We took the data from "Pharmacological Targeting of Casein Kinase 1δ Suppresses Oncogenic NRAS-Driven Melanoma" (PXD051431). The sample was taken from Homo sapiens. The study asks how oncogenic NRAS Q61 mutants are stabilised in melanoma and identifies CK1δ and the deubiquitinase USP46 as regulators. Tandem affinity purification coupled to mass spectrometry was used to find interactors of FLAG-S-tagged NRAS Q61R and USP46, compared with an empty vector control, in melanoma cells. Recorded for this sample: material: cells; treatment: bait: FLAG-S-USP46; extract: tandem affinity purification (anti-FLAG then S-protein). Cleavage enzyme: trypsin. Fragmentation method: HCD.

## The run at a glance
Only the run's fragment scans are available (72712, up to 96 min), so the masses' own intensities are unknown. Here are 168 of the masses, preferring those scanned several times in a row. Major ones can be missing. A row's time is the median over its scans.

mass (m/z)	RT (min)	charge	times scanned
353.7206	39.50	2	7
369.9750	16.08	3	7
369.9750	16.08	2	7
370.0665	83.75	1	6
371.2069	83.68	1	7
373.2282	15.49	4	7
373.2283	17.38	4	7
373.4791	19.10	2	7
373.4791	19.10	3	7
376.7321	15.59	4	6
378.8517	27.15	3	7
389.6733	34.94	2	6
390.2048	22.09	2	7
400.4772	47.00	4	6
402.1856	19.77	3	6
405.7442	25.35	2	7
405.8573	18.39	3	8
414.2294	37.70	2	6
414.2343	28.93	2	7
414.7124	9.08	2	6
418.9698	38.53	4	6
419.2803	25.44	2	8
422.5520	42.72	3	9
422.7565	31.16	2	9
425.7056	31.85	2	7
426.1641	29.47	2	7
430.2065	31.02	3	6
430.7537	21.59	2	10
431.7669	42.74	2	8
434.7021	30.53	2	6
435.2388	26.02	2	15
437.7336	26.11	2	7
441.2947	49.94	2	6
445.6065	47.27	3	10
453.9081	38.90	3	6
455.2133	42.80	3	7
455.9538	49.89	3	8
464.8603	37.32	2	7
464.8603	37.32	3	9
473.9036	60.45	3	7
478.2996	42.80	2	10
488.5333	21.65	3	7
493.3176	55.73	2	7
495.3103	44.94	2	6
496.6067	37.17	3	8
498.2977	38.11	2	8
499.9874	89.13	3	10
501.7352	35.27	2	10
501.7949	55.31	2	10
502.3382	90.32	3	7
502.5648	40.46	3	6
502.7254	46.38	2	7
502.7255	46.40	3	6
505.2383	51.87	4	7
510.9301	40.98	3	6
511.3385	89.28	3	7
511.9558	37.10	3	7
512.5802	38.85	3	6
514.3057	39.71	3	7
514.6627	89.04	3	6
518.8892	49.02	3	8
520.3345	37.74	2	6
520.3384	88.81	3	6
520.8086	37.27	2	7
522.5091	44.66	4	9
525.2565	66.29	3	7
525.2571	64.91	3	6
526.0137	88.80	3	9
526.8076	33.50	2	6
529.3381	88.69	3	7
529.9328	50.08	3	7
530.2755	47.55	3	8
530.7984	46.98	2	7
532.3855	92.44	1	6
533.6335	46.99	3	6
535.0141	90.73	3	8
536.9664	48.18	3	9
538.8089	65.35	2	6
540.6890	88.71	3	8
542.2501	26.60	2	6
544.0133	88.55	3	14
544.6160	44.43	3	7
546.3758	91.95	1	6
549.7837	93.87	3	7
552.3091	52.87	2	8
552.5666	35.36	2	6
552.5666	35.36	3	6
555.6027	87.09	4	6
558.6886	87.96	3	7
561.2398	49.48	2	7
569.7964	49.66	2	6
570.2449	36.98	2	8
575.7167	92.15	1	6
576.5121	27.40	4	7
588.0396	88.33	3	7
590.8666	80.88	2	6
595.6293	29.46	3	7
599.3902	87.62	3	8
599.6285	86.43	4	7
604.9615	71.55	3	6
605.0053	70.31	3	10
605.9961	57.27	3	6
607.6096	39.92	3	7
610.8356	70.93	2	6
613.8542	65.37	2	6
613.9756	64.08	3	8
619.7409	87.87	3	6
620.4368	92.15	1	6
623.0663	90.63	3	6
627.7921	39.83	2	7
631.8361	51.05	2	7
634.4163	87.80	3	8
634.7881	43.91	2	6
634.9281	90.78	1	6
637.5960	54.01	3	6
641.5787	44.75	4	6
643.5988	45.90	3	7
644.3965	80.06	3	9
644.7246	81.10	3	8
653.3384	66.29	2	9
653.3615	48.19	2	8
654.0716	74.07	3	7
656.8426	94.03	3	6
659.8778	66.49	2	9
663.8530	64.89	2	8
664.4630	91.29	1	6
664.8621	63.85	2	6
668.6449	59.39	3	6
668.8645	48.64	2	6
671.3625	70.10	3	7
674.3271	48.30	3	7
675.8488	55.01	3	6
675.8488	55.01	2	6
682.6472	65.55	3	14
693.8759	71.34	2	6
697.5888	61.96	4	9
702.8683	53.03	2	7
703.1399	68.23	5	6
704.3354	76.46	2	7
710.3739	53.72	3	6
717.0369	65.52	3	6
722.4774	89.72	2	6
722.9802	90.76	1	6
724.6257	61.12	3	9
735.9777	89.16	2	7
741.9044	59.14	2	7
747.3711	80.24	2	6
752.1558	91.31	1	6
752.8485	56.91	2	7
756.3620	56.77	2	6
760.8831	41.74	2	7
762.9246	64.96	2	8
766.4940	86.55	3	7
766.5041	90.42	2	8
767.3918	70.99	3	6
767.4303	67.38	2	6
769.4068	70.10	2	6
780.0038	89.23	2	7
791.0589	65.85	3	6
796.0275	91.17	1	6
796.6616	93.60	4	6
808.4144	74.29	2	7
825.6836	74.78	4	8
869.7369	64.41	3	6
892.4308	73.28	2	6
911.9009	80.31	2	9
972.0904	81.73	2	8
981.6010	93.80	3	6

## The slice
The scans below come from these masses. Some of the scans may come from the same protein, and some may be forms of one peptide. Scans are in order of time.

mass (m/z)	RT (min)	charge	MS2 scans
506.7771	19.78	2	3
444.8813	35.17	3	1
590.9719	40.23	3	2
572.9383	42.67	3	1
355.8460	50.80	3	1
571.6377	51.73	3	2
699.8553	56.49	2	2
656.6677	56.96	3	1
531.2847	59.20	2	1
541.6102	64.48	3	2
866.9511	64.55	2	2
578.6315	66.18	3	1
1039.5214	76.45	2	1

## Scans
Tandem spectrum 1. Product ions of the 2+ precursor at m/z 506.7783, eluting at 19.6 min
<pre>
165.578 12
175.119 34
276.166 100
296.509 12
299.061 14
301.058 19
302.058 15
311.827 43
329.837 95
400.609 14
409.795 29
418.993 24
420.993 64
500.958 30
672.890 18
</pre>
Leading candidate: no reliable match

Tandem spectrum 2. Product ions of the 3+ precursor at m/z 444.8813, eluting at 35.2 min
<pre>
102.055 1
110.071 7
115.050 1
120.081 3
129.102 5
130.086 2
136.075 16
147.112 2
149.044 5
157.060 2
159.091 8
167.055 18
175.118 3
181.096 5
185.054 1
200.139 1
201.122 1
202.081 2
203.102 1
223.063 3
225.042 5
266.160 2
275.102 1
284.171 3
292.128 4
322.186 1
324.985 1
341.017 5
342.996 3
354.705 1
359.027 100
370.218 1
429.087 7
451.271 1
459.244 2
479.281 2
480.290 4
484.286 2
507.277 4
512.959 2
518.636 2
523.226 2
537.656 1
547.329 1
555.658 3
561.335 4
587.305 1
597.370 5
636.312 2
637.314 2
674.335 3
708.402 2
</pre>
Leading candidate: SNTENLSQHFR
Conf.: strong, 90%
Fragment assignments: Imm-H at 110.071, y5 at 674.335, y1 at 175.118, Imm-F at 120.081, y3 at 459.244, b2 at 202.081, y2 at 322.186, y4 at 587.305, b2-NH3 at 185.054, Imm-E at 102.055
Likely co-fragmented peptide: RVNHWLTC[Carbamidomethyl]SR, charge 3, m/z 443.56; its peaks: b3 at 370.218, b4 at 507.277, y4 at 523.226, y5 at 636.312

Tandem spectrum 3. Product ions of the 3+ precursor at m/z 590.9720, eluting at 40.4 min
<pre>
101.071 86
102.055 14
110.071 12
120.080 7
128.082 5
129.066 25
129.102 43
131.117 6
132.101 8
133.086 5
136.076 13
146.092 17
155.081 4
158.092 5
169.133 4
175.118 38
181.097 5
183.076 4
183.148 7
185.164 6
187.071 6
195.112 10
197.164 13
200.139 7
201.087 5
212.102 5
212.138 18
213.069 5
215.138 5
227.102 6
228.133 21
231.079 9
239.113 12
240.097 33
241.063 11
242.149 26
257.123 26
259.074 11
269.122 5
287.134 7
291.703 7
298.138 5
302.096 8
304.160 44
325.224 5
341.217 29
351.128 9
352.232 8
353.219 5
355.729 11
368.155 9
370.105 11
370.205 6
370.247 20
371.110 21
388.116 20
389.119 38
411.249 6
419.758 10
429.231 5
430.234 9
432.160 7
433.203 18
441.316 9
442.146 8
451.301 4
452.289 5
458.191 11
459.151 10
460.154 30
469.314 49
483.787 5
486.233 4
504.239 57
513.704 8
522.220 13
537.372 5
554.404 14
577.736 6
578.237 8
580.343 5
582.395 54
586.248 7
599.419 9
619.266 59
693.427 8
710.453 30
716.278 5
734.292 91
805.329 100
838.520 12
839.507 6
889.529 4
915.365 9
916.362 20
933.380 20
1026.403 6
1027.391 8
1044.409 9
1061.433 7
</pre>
Leading candidate: KIQVLQQQADDAEER
Conf.: very strong, 99%
Fragment assignments: y7 at 805.329, y6 at 734.292, Imm-Q at 101.071, y5 at 619.266, y4 at 504.239, b5 at 582.395, b4 at 469.314, y2 at 304.160, y1 at 175.118, b6 at 710.453, internal IQV at 341.217, internal QQ at 257.123, internal IQ at 242.149, internal QV at 228.133, y8-NH3 at 916.362, b3 at 370.247, y8 at 933.380, y3 at 433.203, Imm-E at 102.055, a5 at 554.404, y9-H2O²⁺ at 522.220, b7 at 838.520, b6²⁺ at 355.729, y8-H2O²⁺ at 458.191, b7²⁺ at 419.758, y9-NH3 at 1044.409, a4 at 441.316, b6-NH3 at 693.427, internal ADD at 302.096, b3-H2O at 352.232, y10-H2O²⁺ at 586.248, y2-NH3 at 287.134, b5²⁺ at 291.703, internal QV-CO at 200.139, internal LQQ at 370.205, b7-NH3²⁺ at 411.249, internal AD at 187.071, y6-H2O at 716.278, internal AE at 201.087, b8²⁺ at 483.787, b3-NH3 at 353.219, y1-NH3 at 158.092, b4-NH3 at 452.289, b4-H2O at 451.301, internal AE-H2O at 183.076, y4-H2O at 486.233

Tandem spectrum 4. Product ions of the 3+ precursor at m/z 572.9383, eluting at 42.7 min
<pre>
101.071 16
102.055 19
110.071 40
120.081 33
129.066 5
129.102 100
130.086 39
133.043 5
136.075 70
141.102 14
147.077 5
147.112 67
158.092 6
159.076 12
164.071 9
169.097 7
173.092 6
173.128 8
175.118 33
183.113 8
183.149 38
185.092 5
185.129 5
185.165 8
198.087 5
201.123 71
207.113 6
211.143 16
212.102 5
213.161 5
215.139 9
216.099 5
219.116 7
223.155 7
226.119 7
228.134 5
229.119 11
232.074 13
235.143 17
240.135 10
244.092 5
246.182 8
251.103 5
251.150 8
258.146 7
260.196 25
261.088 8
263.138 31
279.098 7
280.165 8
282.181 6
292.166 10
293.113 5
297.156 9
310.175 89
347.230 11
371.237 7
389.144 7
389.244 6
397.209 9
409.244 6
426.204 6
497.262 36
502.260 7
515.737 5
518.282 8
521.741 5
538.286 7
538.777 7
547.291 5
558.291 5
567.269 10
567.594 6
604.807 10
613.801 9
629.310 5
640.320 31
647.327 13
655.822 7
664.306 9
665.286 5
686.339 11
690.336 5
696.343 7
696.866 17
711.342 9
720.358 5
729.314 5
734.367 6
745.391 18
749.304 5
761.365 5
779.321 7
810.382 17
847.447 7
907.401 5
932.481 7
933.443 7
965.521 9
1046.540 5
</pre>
Leading candidate: [Formyl]-YSQKEDKYEEEIK
Conf.: moderate, 80%
Lower-ranked matches: YS[Formyl]QKEDKYEEEIK [very weak, 10%]
The fragments leave the site open.
Fragment assignments under the best match: y1-H2O at 129.102, Imm-Y at 136.075, y1 at 147.112, y1-NH3 at 130.086, y2 at 260.196, Imm-E at 102.055, y6 at 810.382, Imm-Q at 101.071, y5 at 647.327, parent-NH3³⁺ at 567.269, b5 at 664.306, a1 at 164.071, y11-NH3²⁺ at 711.342, b2-H2O at 261.088, y4 at 518.282, b6 at 779.321, b2 at 279.098, y10²⁺ at 655.822, b3-H2O at 389.144, y3 at 389.244, y5-H2O at 629.310, b11²⁺ at 729.314, a2 at 251.103, b7 at 907.401

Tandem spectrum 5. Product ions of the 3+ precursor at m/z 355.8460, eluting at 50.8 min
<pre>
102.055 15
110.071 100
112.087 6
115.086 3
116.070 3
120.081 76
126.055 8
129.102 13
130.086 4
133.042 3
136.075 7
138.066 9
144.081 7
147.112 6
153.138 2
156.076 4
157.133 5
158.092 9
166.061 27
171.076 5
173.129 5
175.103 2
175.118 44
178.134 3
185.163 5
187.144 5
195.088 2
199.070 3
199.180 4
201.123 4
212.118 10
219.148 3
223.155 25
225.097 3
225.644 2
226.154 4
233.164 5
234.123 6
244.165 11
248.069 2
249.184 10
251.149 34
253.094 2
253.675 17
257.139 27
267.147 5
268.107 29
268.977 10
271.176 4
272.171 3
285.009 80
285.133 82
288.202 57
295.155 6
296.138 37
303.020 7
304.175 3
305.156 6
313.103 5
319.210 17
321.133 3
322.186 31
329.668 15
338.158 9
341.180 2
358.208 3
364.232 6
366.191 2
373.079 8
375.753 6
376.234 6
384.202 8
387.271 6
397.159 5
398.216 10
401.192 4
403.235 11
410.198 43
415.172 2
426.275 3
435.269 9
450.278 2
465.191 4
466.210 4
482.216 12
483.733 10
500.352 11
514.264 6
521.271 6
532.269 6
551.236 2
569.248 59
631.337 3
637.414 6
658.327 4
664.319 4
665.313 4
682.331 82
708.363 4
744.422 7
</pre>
Leading candidate: VFHISC[Carbamidomethyl]FR
Conf.: very strong, 99%
Fragment assignments: Imm-H at 110.071, internal FH at 285.133, y5 at 682.331, Imm-F at 120.081, y4 at 569.248, y1 at 175.118, y6²⁺ at 410.198, internal HI at 251.149, y2 at 322.186, internal FH-CO at 257.139, internal HI-CO at 223.155, y3 at 482.216, internal FHI at 398.216, y7²⁺ at 483.733, y1-NH3 at 158.092, b3 at 384.202, Imm-R-NH3 at 112.087, y2-NH3 at 305.156, internal IS-CO at 173.129, y3-NH3 at 465.191, y5-H2O at 664.319, internal IS at 201.123, y6-H2O²⁺ at 401.192, y2-H2O at 304.175, Imm-C(cam) at 133.042, a2 at 219.148, internal SC[Carbamidomethyl] at 248.069, y4-H2O at 551.236, b3-H2O at 366.191

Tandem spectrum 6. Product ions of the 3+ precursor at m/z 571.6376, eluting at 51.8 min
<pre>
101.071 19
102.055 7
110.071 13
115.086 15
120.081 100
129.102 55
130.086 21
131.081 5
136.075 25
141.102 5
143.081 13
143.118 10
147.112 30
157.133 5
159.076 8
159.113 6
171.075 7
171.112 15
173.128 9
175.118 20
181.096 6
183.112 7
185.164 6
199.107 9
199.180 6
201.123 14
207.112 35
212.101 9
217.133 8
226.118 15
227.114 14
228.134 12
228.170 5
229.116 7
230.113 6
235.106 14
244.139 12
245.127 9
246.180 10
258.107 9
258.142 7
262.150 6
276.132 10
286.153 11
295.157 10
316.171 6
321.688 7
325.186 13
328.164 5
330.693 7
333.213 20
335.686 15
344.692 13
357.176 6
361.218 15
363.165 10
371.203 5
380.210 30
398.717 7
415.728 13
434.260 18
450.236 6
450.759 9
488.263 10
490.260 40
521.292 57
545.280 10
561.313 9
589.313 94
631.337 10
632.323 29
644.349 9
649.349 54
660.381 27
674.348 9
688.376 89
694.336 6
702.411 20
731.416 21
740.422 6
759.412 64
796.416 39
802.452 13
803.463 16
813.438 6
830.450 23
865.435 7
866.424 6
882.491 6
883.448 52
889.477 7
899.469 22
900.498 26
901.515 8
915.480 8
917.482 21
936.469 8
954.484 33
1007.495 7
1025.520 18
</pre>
Leading candidate: SRPFTVAASFQSTSVK
Conf.: very strong, 99%
Fragment assignments: Imm-F at 120.081, b5 at 589.313, b6 at 688.376, b7 at 759.412, y5 at 521.292, y1-H2O at 129.102, y6 at 649.349, y8 at 883.448, y7 at 796.416, internal SF-CO at 207.112, y9 at 954.484, y1 at 147.112, b7²⁺ at 380.210, y6-NH3 at 632.323, a6 at 660.381, b8 at 830.450, b9-H2O at 899.469, y1-NH3 at 130.086, b9 at 917.482, a7 at 731.416, y3 at 333.213, Imm-Q at 101.071, y10 at 1025.520, y4 at 434.260, b6-H2O²⁺ at 335.686, internal AA-CO at 115.086, internal VA at 171.112, internal SF at 235.106, b2-NH3 at 227.114, internal TV at 201.123, a8 at 802.452, internal AA at 143.081, b6²⁺ at 344.692, b8²⁺ at 415.728, b2 at 244.139, b5-H2O²⁺ at 286.153, y2 at 246.180, b4 at 488.263, y6-H2O at 631.337, b5²⁺ at 295.157, internal FQ at 276.132, internal VA-CO at 143.118, internal SFQ at 363.165, internal AAS-H2O at 212.101, internal PF at 245.127, a5 at 561.313, internal TV-CO at 173.128, internal AS at 159.076, y9-H2O at 936.469, internal PF-CO at 217.133, internal TV-H2O at 183.112, y7²⁺ at 398.717, y8-H2O at 865.435, y15²⁺ at 813.438, y8-NH3 at 866.424, internal AAS at 230.113, b9-H2O²⁺ at 450.236, y6-H2O²⁺ at 316.171, internal AS-CO at 131.081, y2-H2O at 228.170, b7-H2O²⁺ at 371.203

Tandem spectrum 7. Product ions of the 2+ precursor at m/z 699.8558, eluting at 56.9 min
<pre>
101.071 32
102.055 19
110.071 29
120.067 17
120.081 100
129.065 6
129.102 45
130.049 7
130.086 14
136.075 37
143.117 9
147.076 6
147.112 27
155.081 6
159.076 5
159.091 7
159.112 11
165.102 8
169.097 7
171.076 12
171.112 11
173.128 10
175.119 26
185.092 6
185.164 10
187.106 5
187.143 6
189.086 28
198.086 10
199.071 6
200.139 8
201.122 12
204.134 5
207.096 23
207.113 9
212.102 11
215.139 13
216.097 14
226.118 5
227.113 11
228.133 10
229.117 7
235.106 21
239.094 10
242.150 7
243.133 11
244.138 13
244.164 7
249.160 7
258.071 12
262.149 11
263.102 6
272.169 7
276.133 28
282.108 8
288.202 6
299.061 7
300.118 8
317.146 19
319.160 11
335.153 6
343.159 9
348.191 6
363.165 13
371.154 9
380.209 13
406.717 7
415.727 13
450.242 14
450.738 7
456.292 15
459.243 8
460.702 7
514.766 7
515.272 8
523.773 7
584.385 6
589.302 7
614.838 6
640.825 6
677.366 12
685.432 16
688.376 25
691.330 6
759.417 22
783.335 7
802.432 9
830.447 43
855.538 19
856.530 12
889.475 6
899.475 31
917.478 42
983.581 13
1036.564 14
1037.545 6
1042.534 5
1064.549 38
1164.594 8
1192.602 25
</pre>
Relative to scan 6, the neutral mass is about 314.19 Da lighter. The peaks in common include that scan's b2, b5, b6, b7, b7²⁺, b8, b8²⁺ and b9. Moved by the same mass: scan 6's y4 to 120.067 (y1 here), y5 to 207.096 (y2 here), y6 to 335.153 (y3 here).
Leading candidate: SRPFTVAASFQST
Conf.: very strong, 99%
Fragment assignments: Imm-F at 120.081, b8 at 830.447, b9 at 917.478, b10 at 1064.549, Imm-Q at 101.071, b9-H2O at 899.475, y2-H2O at 189.086, b6 at 688.376, b11 at 1192.602, y2 at 207.096, b7 at 759.417, y1-H2O at 102.055, y3-H2O at 317.146, y1 at 120.067, b9-H2O²⁺ at 450.242, b2 at 244.138, b7²⁺ at 380.209, internal SFQ at 363.165, b8²⁺ at 415.727, b2-NH3 at 227.113, b9²⁺ at 459.243, internal VAA at 242.150, b10-H2O²⁺ at 523.773, b8-H2O²⁺ at 406.717, b5 at 589.302, y3 at 335.153, parent-NH3²⁺ at 691.330, internal FTV at 348.191

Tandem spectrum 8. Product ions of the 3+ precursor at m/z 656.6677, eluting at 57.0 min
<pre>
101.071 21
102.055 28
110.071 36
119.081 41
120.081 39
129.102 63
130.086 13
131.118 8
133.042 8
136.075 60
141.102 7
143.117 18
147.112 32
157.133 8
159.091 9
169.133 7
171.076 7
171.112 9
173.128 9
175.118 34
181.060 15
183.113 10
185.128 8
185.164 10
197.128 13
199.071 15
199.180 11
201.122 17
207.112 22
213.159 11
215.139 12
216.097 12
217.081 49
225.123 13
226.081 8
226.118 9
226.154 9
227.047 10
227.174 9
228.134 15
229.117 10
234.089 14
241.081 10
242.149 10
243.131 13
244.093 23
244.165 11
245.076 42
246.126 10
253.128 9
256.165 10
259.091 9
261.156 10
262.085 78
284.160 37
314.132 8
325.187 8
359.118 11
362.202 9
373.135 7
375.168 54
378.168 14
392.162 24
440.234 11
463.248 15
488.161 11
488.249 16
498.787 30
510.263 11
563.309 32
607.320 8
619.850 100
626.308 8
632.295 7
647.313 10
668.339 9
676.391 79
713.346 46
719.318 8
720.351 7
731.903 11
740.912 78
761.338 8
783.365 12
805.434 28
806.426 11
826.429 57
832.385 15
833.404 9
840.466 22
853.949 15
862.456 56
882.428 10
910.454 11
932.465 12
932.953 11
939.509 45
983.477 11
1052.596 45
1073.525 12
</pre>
Leading candidate: N[Deamidated]ENEEILERPAQLANAR
Conf.: strong, 95%
Fragment assignments: y11²⁺ at 619.850, y12²⁺ at 676.391, y13²⁺ at 740.912, y15²⁺ at 862.456, a2 at 217.081, b2 at 245.076, y1 at 175.118, y10²⁺ at 563.309, y9²⁺ at 498.787, Imm-E at 102.055, y14²⁺ at 805.434, y8 at 840.466, Imm-Q at 101.071, y15-NH3²⁺ at 853.949, y13-H2O²⁺ at 731.903, b4 at 488.161, b3 at 359.118, internal ENE at 373.135

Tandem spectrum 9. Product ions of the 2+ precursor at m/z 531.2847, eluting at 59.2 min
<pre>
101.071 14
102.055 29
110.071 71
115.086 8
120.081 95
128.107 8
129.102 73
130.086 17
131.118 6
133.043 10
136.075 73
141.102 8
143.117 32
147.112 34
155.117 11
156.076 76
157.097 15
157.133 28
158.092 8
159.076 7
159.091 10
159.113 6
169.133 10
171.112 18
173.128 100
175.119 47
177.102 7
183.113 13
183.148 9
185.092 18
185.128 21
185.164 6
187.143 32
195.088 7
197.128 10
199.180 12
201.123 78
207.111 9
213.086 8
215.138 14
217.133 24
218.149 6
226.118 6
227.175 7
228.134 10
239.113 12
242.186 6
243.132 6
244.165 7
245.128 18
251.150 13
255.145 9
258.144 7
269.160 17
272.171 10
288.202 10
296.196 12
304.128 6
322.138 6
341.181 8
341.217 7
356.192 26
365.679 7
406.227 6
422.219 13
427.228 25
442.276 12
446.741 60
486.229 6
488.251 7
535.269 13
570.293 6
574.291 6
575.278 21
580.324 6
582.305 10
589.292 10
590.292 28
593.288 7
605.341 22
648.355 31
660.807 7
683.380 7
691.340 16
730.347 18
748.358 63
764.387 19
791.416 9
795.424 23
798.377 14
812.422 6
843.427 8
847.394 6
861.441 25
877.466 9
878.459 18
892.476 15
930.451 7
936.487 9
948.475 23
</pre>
Leading candidate: LSLGTYASLH
Conf.: very strong, 99%
Fragment assignments: a2 at 173.128, b2 at 201.123, y1 at 156.076, Imm-Y at 136.075, Imm-H at 110.071, y7 at 748.358, y5 at 590.292, y3 at 356.192, y8 at 861.441, y4 at 427.228, y9 at 948.475, y7-H2O at 730.347, y2 at 269.160, y6 at 691.340, y2-H2O at 251.150, b2-H2O at 183.113, y8-H2O²⁺ at 422.219, b3-H2O at 296.196, y8-H2O at 843.427, internal SLG at 258.144, y7-H2O²⁺ at 365.679, internal GTY-H2O at 304.128, internal GTY at 322.138

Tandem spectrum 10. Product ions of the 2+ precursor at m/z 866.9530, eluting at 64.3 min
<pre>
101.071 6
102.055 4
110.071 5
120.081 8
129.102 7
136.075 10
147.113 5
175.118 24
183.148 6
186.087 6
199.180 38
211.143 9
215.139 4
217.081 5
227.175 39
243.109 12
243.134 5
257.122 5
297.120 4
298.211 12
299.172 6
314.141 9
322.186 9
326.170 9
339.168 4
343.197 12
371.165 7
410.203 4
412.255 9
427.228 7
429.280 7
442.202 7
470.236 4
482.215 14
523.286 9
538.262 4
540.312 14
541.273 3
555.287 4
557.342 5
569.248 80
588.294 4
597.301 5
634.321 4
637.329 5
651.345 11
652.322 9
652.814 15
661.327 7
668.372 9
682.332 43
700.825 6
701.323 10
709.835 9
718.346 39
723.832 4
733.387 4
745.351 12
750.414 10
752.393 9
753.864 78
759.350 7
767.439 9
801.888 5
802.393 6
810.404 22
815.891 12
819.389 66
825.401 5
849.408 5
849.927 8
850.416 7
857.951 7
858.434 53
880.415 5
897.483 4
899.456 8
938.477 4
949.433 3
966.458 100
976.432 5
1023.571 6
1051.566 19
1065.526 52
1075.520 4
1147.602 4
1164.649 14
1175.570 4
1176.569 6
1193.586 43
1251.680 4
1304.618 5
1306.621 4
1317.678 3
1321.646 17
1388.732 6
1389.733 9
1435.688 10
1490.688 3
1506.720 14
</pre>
Relative to scan 5, this peptide measures about 667.38 Da heavier. Recurring here: that scan's y1, y2, y3, y4 and y5. Shifted by that mass: scan 5's b3 to 1051.566 (b9 here).
Leading candidate: LLANQQVFHISC[Carbamidomethyl]FR
Conf.: very strong, 99%
Fragment assignments: y7 at 966.458, y4 at 569.248, y12²⁺ at 753.864, y6 at 819.389, parent-NH3²⁺ at 858.434, y8 at 1065.526, y5 at 682.332, y9 at 1193.586, y11²⁺ at 718.346, b2 at 227.175, a2 at 199.180, y1 at 175.118, y13²⁺ at 810.404, b9 at 1051.566, y10 at 1321.646, y10-NH3²⁺ at 652.814, y12 at 1506.720, y3 at 482.215, b10 at 1164.649, b5 at 540.312, b3 at 298.211, y12-NH3²⁺ at 745.351, internal NQ at 243.109, b6-NH3 at 651.345, b7-NH3 at 750.414, y11 at 1435.688, b6 at 668.372, b5-NH3 at 523.286, b7 at 767.439, y2 at 322.186, b4 at 412.255, y10-H2O²⁺ at 652.322, y11-NH3²⁺ at 709.835, Imm-F at 120.081, parent-H2O²⁺ at 857.951, internal ANQQ at 442.202, y10²⁺ at 661.327, internal NQQ at 371.165, internal LANQ at 427.228, Imm-Q at 101.071, y13-NH3²⁺+i at 802.393, internal LAN at 299.172, internal AN at 186.087, a9 at 1023.571, internal QQ at 257.122, y10-NH3 at 1304.618, Imm-H at 110.071, y9²⁺ at 597.301, y13-NH3²⁺ at 801.888, y9-H2O²⁺ at 588.294, internal NQQV at 470.236, y9-H2O at 1175.570, b8-NH3 at 897.483, b11 at 1251.680, y7-NH3 at 949.433

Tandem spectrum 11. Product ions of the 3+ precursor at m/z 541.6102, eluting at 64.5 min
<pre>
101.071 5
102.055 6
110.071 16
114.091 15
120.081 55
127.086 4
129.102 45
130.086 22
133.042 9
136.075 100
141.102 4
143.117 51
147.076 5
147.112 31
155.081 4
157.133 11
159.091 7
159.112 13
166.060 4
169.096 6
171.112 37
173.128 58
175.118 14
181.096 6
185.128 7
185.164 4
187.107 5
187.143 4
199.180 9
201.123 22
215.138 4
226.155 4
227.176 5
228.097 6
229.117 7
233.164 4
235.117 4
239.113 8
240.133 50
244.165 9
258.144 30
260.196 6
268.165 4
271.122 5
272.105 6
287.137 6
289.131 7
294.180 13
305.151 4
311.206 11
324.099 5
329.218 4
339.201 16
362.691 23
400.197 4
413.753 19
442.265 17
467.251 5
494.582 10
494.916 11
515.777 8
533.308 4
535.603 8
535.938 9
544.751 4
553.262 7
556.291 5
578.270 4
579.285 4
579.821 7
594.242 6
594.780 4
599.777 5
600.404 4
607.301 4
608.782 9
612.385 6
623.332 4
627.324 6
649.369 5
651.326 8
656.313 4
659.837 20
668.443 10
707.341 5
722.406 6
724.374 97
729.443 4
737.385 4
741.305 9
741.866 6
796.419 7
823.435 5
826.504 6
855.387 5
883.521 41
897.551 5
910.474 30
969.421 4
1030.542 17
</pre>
Leading candidate: [Formyl]-IYC[Carbamidomethyl]KPHFNQLFK
Conf.: weak, 60%
Fragment assignments: Imm-Y at 136.075, Imm-F at 120.081, y1-H2O at 129.102, y1 at 147.112, y1-NH3 at 130.086, y10²⁺ at 659.837, y8 at 1030.542, Imm-H at 110.071, a1 at 114.091, y2 at 294.180, y11³⁺+i at 494.916, y11³⁺ at 494.582, parent-NH3³⁺ at 535.938, b9²⁺ at 608.782, Imm-C(cam) at 133.042, parent-H2O³⁺ at 535.603, y8²⁺ at 515.777, y10-NH3²⁺ at 651.326, y9²⁺ at 579.821, b2-H2O at 287.137, y7²⁺ at 467.251, y5 at 649.369, Imm-Q at 101.071, b9-H2O²⁺ at 599.777, b2 at 305.151, y4²⁺ at 268.165, b10-H2O²⁺ at 656.313, b8²⁺ at 544.751

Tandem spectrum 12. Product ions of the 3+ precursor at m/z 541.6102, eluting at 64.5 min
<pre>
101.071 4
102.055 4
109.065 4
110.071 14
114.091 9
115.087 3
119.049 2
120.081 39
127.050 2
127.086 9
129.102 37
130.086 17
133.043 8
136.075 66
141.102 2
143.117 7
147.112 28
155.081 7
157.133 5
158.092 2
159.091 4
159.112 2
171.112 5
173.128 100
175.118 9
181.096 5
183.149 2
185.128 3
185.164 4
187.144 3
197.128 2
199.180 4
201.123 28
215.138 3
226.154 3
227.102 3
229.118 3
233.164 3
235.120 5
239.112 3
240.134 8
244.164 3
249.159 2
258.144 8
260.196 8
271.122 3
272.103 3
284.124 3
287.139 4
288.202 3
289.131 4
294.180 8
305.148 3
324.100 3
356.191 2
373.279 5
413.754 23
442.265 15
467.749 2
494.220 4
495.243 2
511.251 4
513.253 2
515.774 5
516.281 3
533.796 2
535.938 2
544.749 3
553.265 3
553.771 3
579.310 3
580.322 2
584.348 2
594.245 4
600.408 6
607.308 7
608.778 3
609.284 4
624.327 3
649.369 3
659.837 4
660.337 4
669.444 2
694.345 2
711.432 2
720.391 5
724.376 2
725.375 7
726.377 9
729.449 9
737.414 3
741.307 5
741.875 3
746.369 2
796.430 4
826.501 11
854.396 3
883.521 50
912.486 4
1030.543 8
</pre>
Leading candidate: [Formyl]-IYC[Carbamidomethyl]KPHFNQLFK
Conf.: moderate, 65%
Fragment assignments: Imm-Y at 136.075, Imm-F at 120.081, y1-H2O at 129.102, y1 at 147.112, y1-NH3 at 130.086, Imm-H at 110.071, a1 at 114.091, y2 at 294.180, y8 at 1030.543, Imm-C(cam) at 133.043, y8²⁺ at 515.774, Imm-Q at 101.071, b2-H2O at 287.139, y10²⁺+i at 660.337, y6 at 796.430, y10²⁺ at 659.837, b9²⁺+i at 609.284, b9²⁺ at 608.778, y5 at 649.369, b2 at 305.148, b8²⁺ at 544.749, parent-NH3³⁺ at 535.938, internal NQL at 356.191

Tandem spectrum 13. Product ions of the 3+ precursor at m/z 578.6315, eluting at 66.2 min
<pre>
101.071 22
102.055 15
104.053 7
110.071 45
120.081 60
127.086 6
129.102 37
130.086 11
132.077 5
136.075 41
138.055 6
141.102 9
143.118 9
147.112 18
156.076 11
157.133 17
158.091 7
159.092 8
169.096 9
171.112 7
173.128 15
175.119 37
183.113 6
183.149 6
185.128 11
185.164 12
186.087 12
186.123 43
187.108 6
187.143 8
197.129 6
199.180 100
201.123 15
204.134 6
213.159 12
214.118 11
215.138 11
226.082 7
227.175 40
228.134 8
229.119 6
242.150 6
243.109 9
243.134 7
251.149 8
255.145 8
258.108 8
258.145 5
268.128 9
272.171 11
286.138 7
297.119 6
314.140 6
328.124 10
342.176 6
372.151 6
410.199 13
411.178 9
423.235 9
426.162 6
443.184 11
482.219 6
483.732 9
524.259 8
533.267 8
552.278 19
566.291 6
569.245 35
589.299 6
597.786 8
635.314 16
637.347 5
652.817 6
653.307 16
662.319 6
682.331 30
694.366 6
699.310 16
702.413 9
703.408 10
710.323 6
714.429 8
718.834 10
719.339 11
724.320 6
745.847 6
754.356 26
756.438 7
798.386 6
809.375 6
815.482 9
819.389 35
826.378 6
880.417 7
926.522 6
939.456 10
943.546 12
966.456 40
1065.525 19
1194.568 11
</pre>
Against scan 10, the neutral mass is about 0.98 Da heavier. Shared peaks include that scan's b2, y1, y3, y4, y5, y6, y7 and y8. Moved by the same mass, divided by the ion's charge: scan 10's y9 to 1194.568, y9²⁺ to 597.786, y11²⁺ to 718.834, y12²⁺ to 754.356.
Leading candidate: LLANQQ[Deamidated]VFHISC[Carbamidomethyl]FR
Conf.: strong, 95%
Fragment assignments: a2 at 199.180, Imm-F at 120.081, Imm-H at 110.071, y7 at 966.456, b2 at 227.175, y1 at 175.119, y6 at 819.389, y4 at 569.245, y5 at 682.331, y12²⁺ at 754.356, Imm-Q at 101.071, y8 at 1065.525, internal LA-CO at 157.133, y10-NH3²⁺ at 653.307, internal IS-CO at 173.128, internal IS at 201.123, y6²⁺ at 410.199, internal AN at 186.087, y9 at 1194.568, internal ANQQ[Deamidated] at 443.184, y11²⁺+i at 719.339, internal LA at 185.128, y11²⁺ at 718.834, internal NQ at 243.109, y7²⁺ at 483.732, y8-H2O²⁺ at 524.259, y9²⁺ at 597.786, internal HI at 251.149, internal QQ[Deamidated] at 258.108, y8²⁺ at 533.267, y1-NH3 at 158.091, internal NQQ[Deamidated] at 372.151, y10-H2O²⁺ at 652.817, y11-NH3²⁺ at 710.323, internal IS-H2O at 183.113, internal Q[Deamidated]V at 229.119, y3 at 482.219, y12-NH3²⁺ at 745.847

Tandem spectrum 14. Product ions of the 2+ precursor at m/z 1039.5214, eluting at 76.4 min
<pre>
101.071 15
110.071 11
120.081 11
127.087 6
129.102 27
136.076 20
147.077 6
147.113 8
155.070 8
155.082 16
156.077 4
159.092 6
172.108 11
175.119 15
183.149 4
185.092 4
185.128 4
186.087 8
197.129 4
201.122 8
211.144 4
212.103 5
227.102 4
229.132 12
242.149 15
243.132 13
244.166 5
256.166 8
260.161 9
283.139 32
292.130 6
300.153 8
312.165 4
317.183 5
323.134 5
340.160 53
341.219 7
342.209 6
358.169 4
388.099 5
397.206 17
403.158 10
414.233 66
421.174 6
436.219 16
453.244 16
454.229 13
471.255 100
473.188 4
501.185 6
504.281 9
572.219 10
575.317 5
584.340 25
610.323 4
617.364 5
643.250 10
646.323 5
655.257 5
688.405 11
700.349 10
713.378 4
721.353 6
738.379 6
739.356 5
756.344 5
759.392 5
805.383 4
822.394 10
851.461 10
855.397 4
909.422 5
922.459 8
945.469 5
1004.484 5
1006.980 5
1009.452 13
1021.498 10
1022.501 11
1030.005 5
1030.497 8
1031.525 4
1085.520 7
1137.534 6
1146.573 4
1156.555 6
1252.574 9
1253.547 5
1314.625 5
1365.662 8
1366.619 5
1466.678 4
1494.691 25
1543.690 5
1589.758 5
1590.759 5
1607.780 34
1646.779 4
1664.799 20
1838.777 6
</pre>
Leading candidate: KISENSYSLDDLEIGPGQL
Conf.: very strong, 99%
Fragment assignments: y5 at 471.255, y4 at 414.233, internal GPGQ at 340.160, b14 at 1607.780, internal PGQ at 283.139, b13 at 1494.691, y6 at 584.340, Imm-Y at 136.076, b15 at 1664.799, y4-NH3 at 397.206, internal GP at 155.082, Imm-Q at 101.071, y2-H2O at 242.149, y2-NH3 at 243.132, y5-NH3 at 454.229, b9 at 1022.501, b7 at 822.394, b11 at 1252.574, y2 at 260.161, y3-NH3 at 300.153, internal GQ at 186.087, b12 at 1365.662, parent-H2O²⁺ at 1030.497, internal IS at 201.122, b10 at 1137.534, internal GP-CO at 127.087, y3 at 317.183, b14-NH3 at 1590.759, internal GPG at 212.103, b14-H2O at 1589.758, b8 at 909.422, internal DDLE at 473.188, b15-H2O at 1646.779, y7 at 713.378, b7-NH3 at 805.383

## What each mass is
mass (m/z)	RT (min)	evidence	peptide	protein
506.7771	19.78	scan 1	no label	-
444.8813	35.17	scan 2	SNTENLSQHFR	LIMA1
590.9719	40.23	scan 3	KIQVLQQQADDAEER	TPM3 (or a close relative)
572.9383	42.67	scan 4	[Formyl]-YSQKEDKYEEEIK (site uncertain)	TPM3 (or a close relative)
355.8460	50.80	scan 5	VFHISC[Carbamidomethyl]FR	LIMA1
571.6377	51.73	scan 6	SRPFTVAASFQSTSVK	LIMA1
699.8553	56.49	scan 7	SRPFTVAASFQST	LIMA1
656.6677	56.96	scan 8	N[Deamidated]ENEEILERPAQLANAR	LIMA1
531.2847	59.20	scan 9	LSLGTYASLH	LIMA1
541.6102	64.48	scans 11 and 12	[Formyl]-IYC[Carbamidomethyl]KPHFNQLFK (uncertain)	LIMA1, if the peptide is right
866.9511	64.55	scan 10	LLANQQVFHISC[Carbamidomethyl]FR	LIMA1
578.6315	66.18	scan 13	LLANQQ[Deamidated]VFHISC[Carbamidomethyl]FR	LIMA1
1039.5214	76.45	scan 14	KISENSYSLDDLEIGPGQL	LIMA1

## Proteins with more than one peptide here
- Scans 2, 5, 6, 7, 8, 9, 10, 13 and 14: 8 peptides of LIM domain and actin-binding protein 1 (LIMA1, Q9UHB6). These scans cover residues 55-65, 223-241, 403-416, 424-433, 469-485 and 588-603 of its 759 residues. Scans 11 and 12 may belong here too.
- Scans 3 and 4: 2 peptides of Isoform 2 of Tropomyosin alpha-3 chain (TPM3, P06753-2). These scans cover residues 13-27 and 178-190 of its 248 residues. Each could also come from a close relative.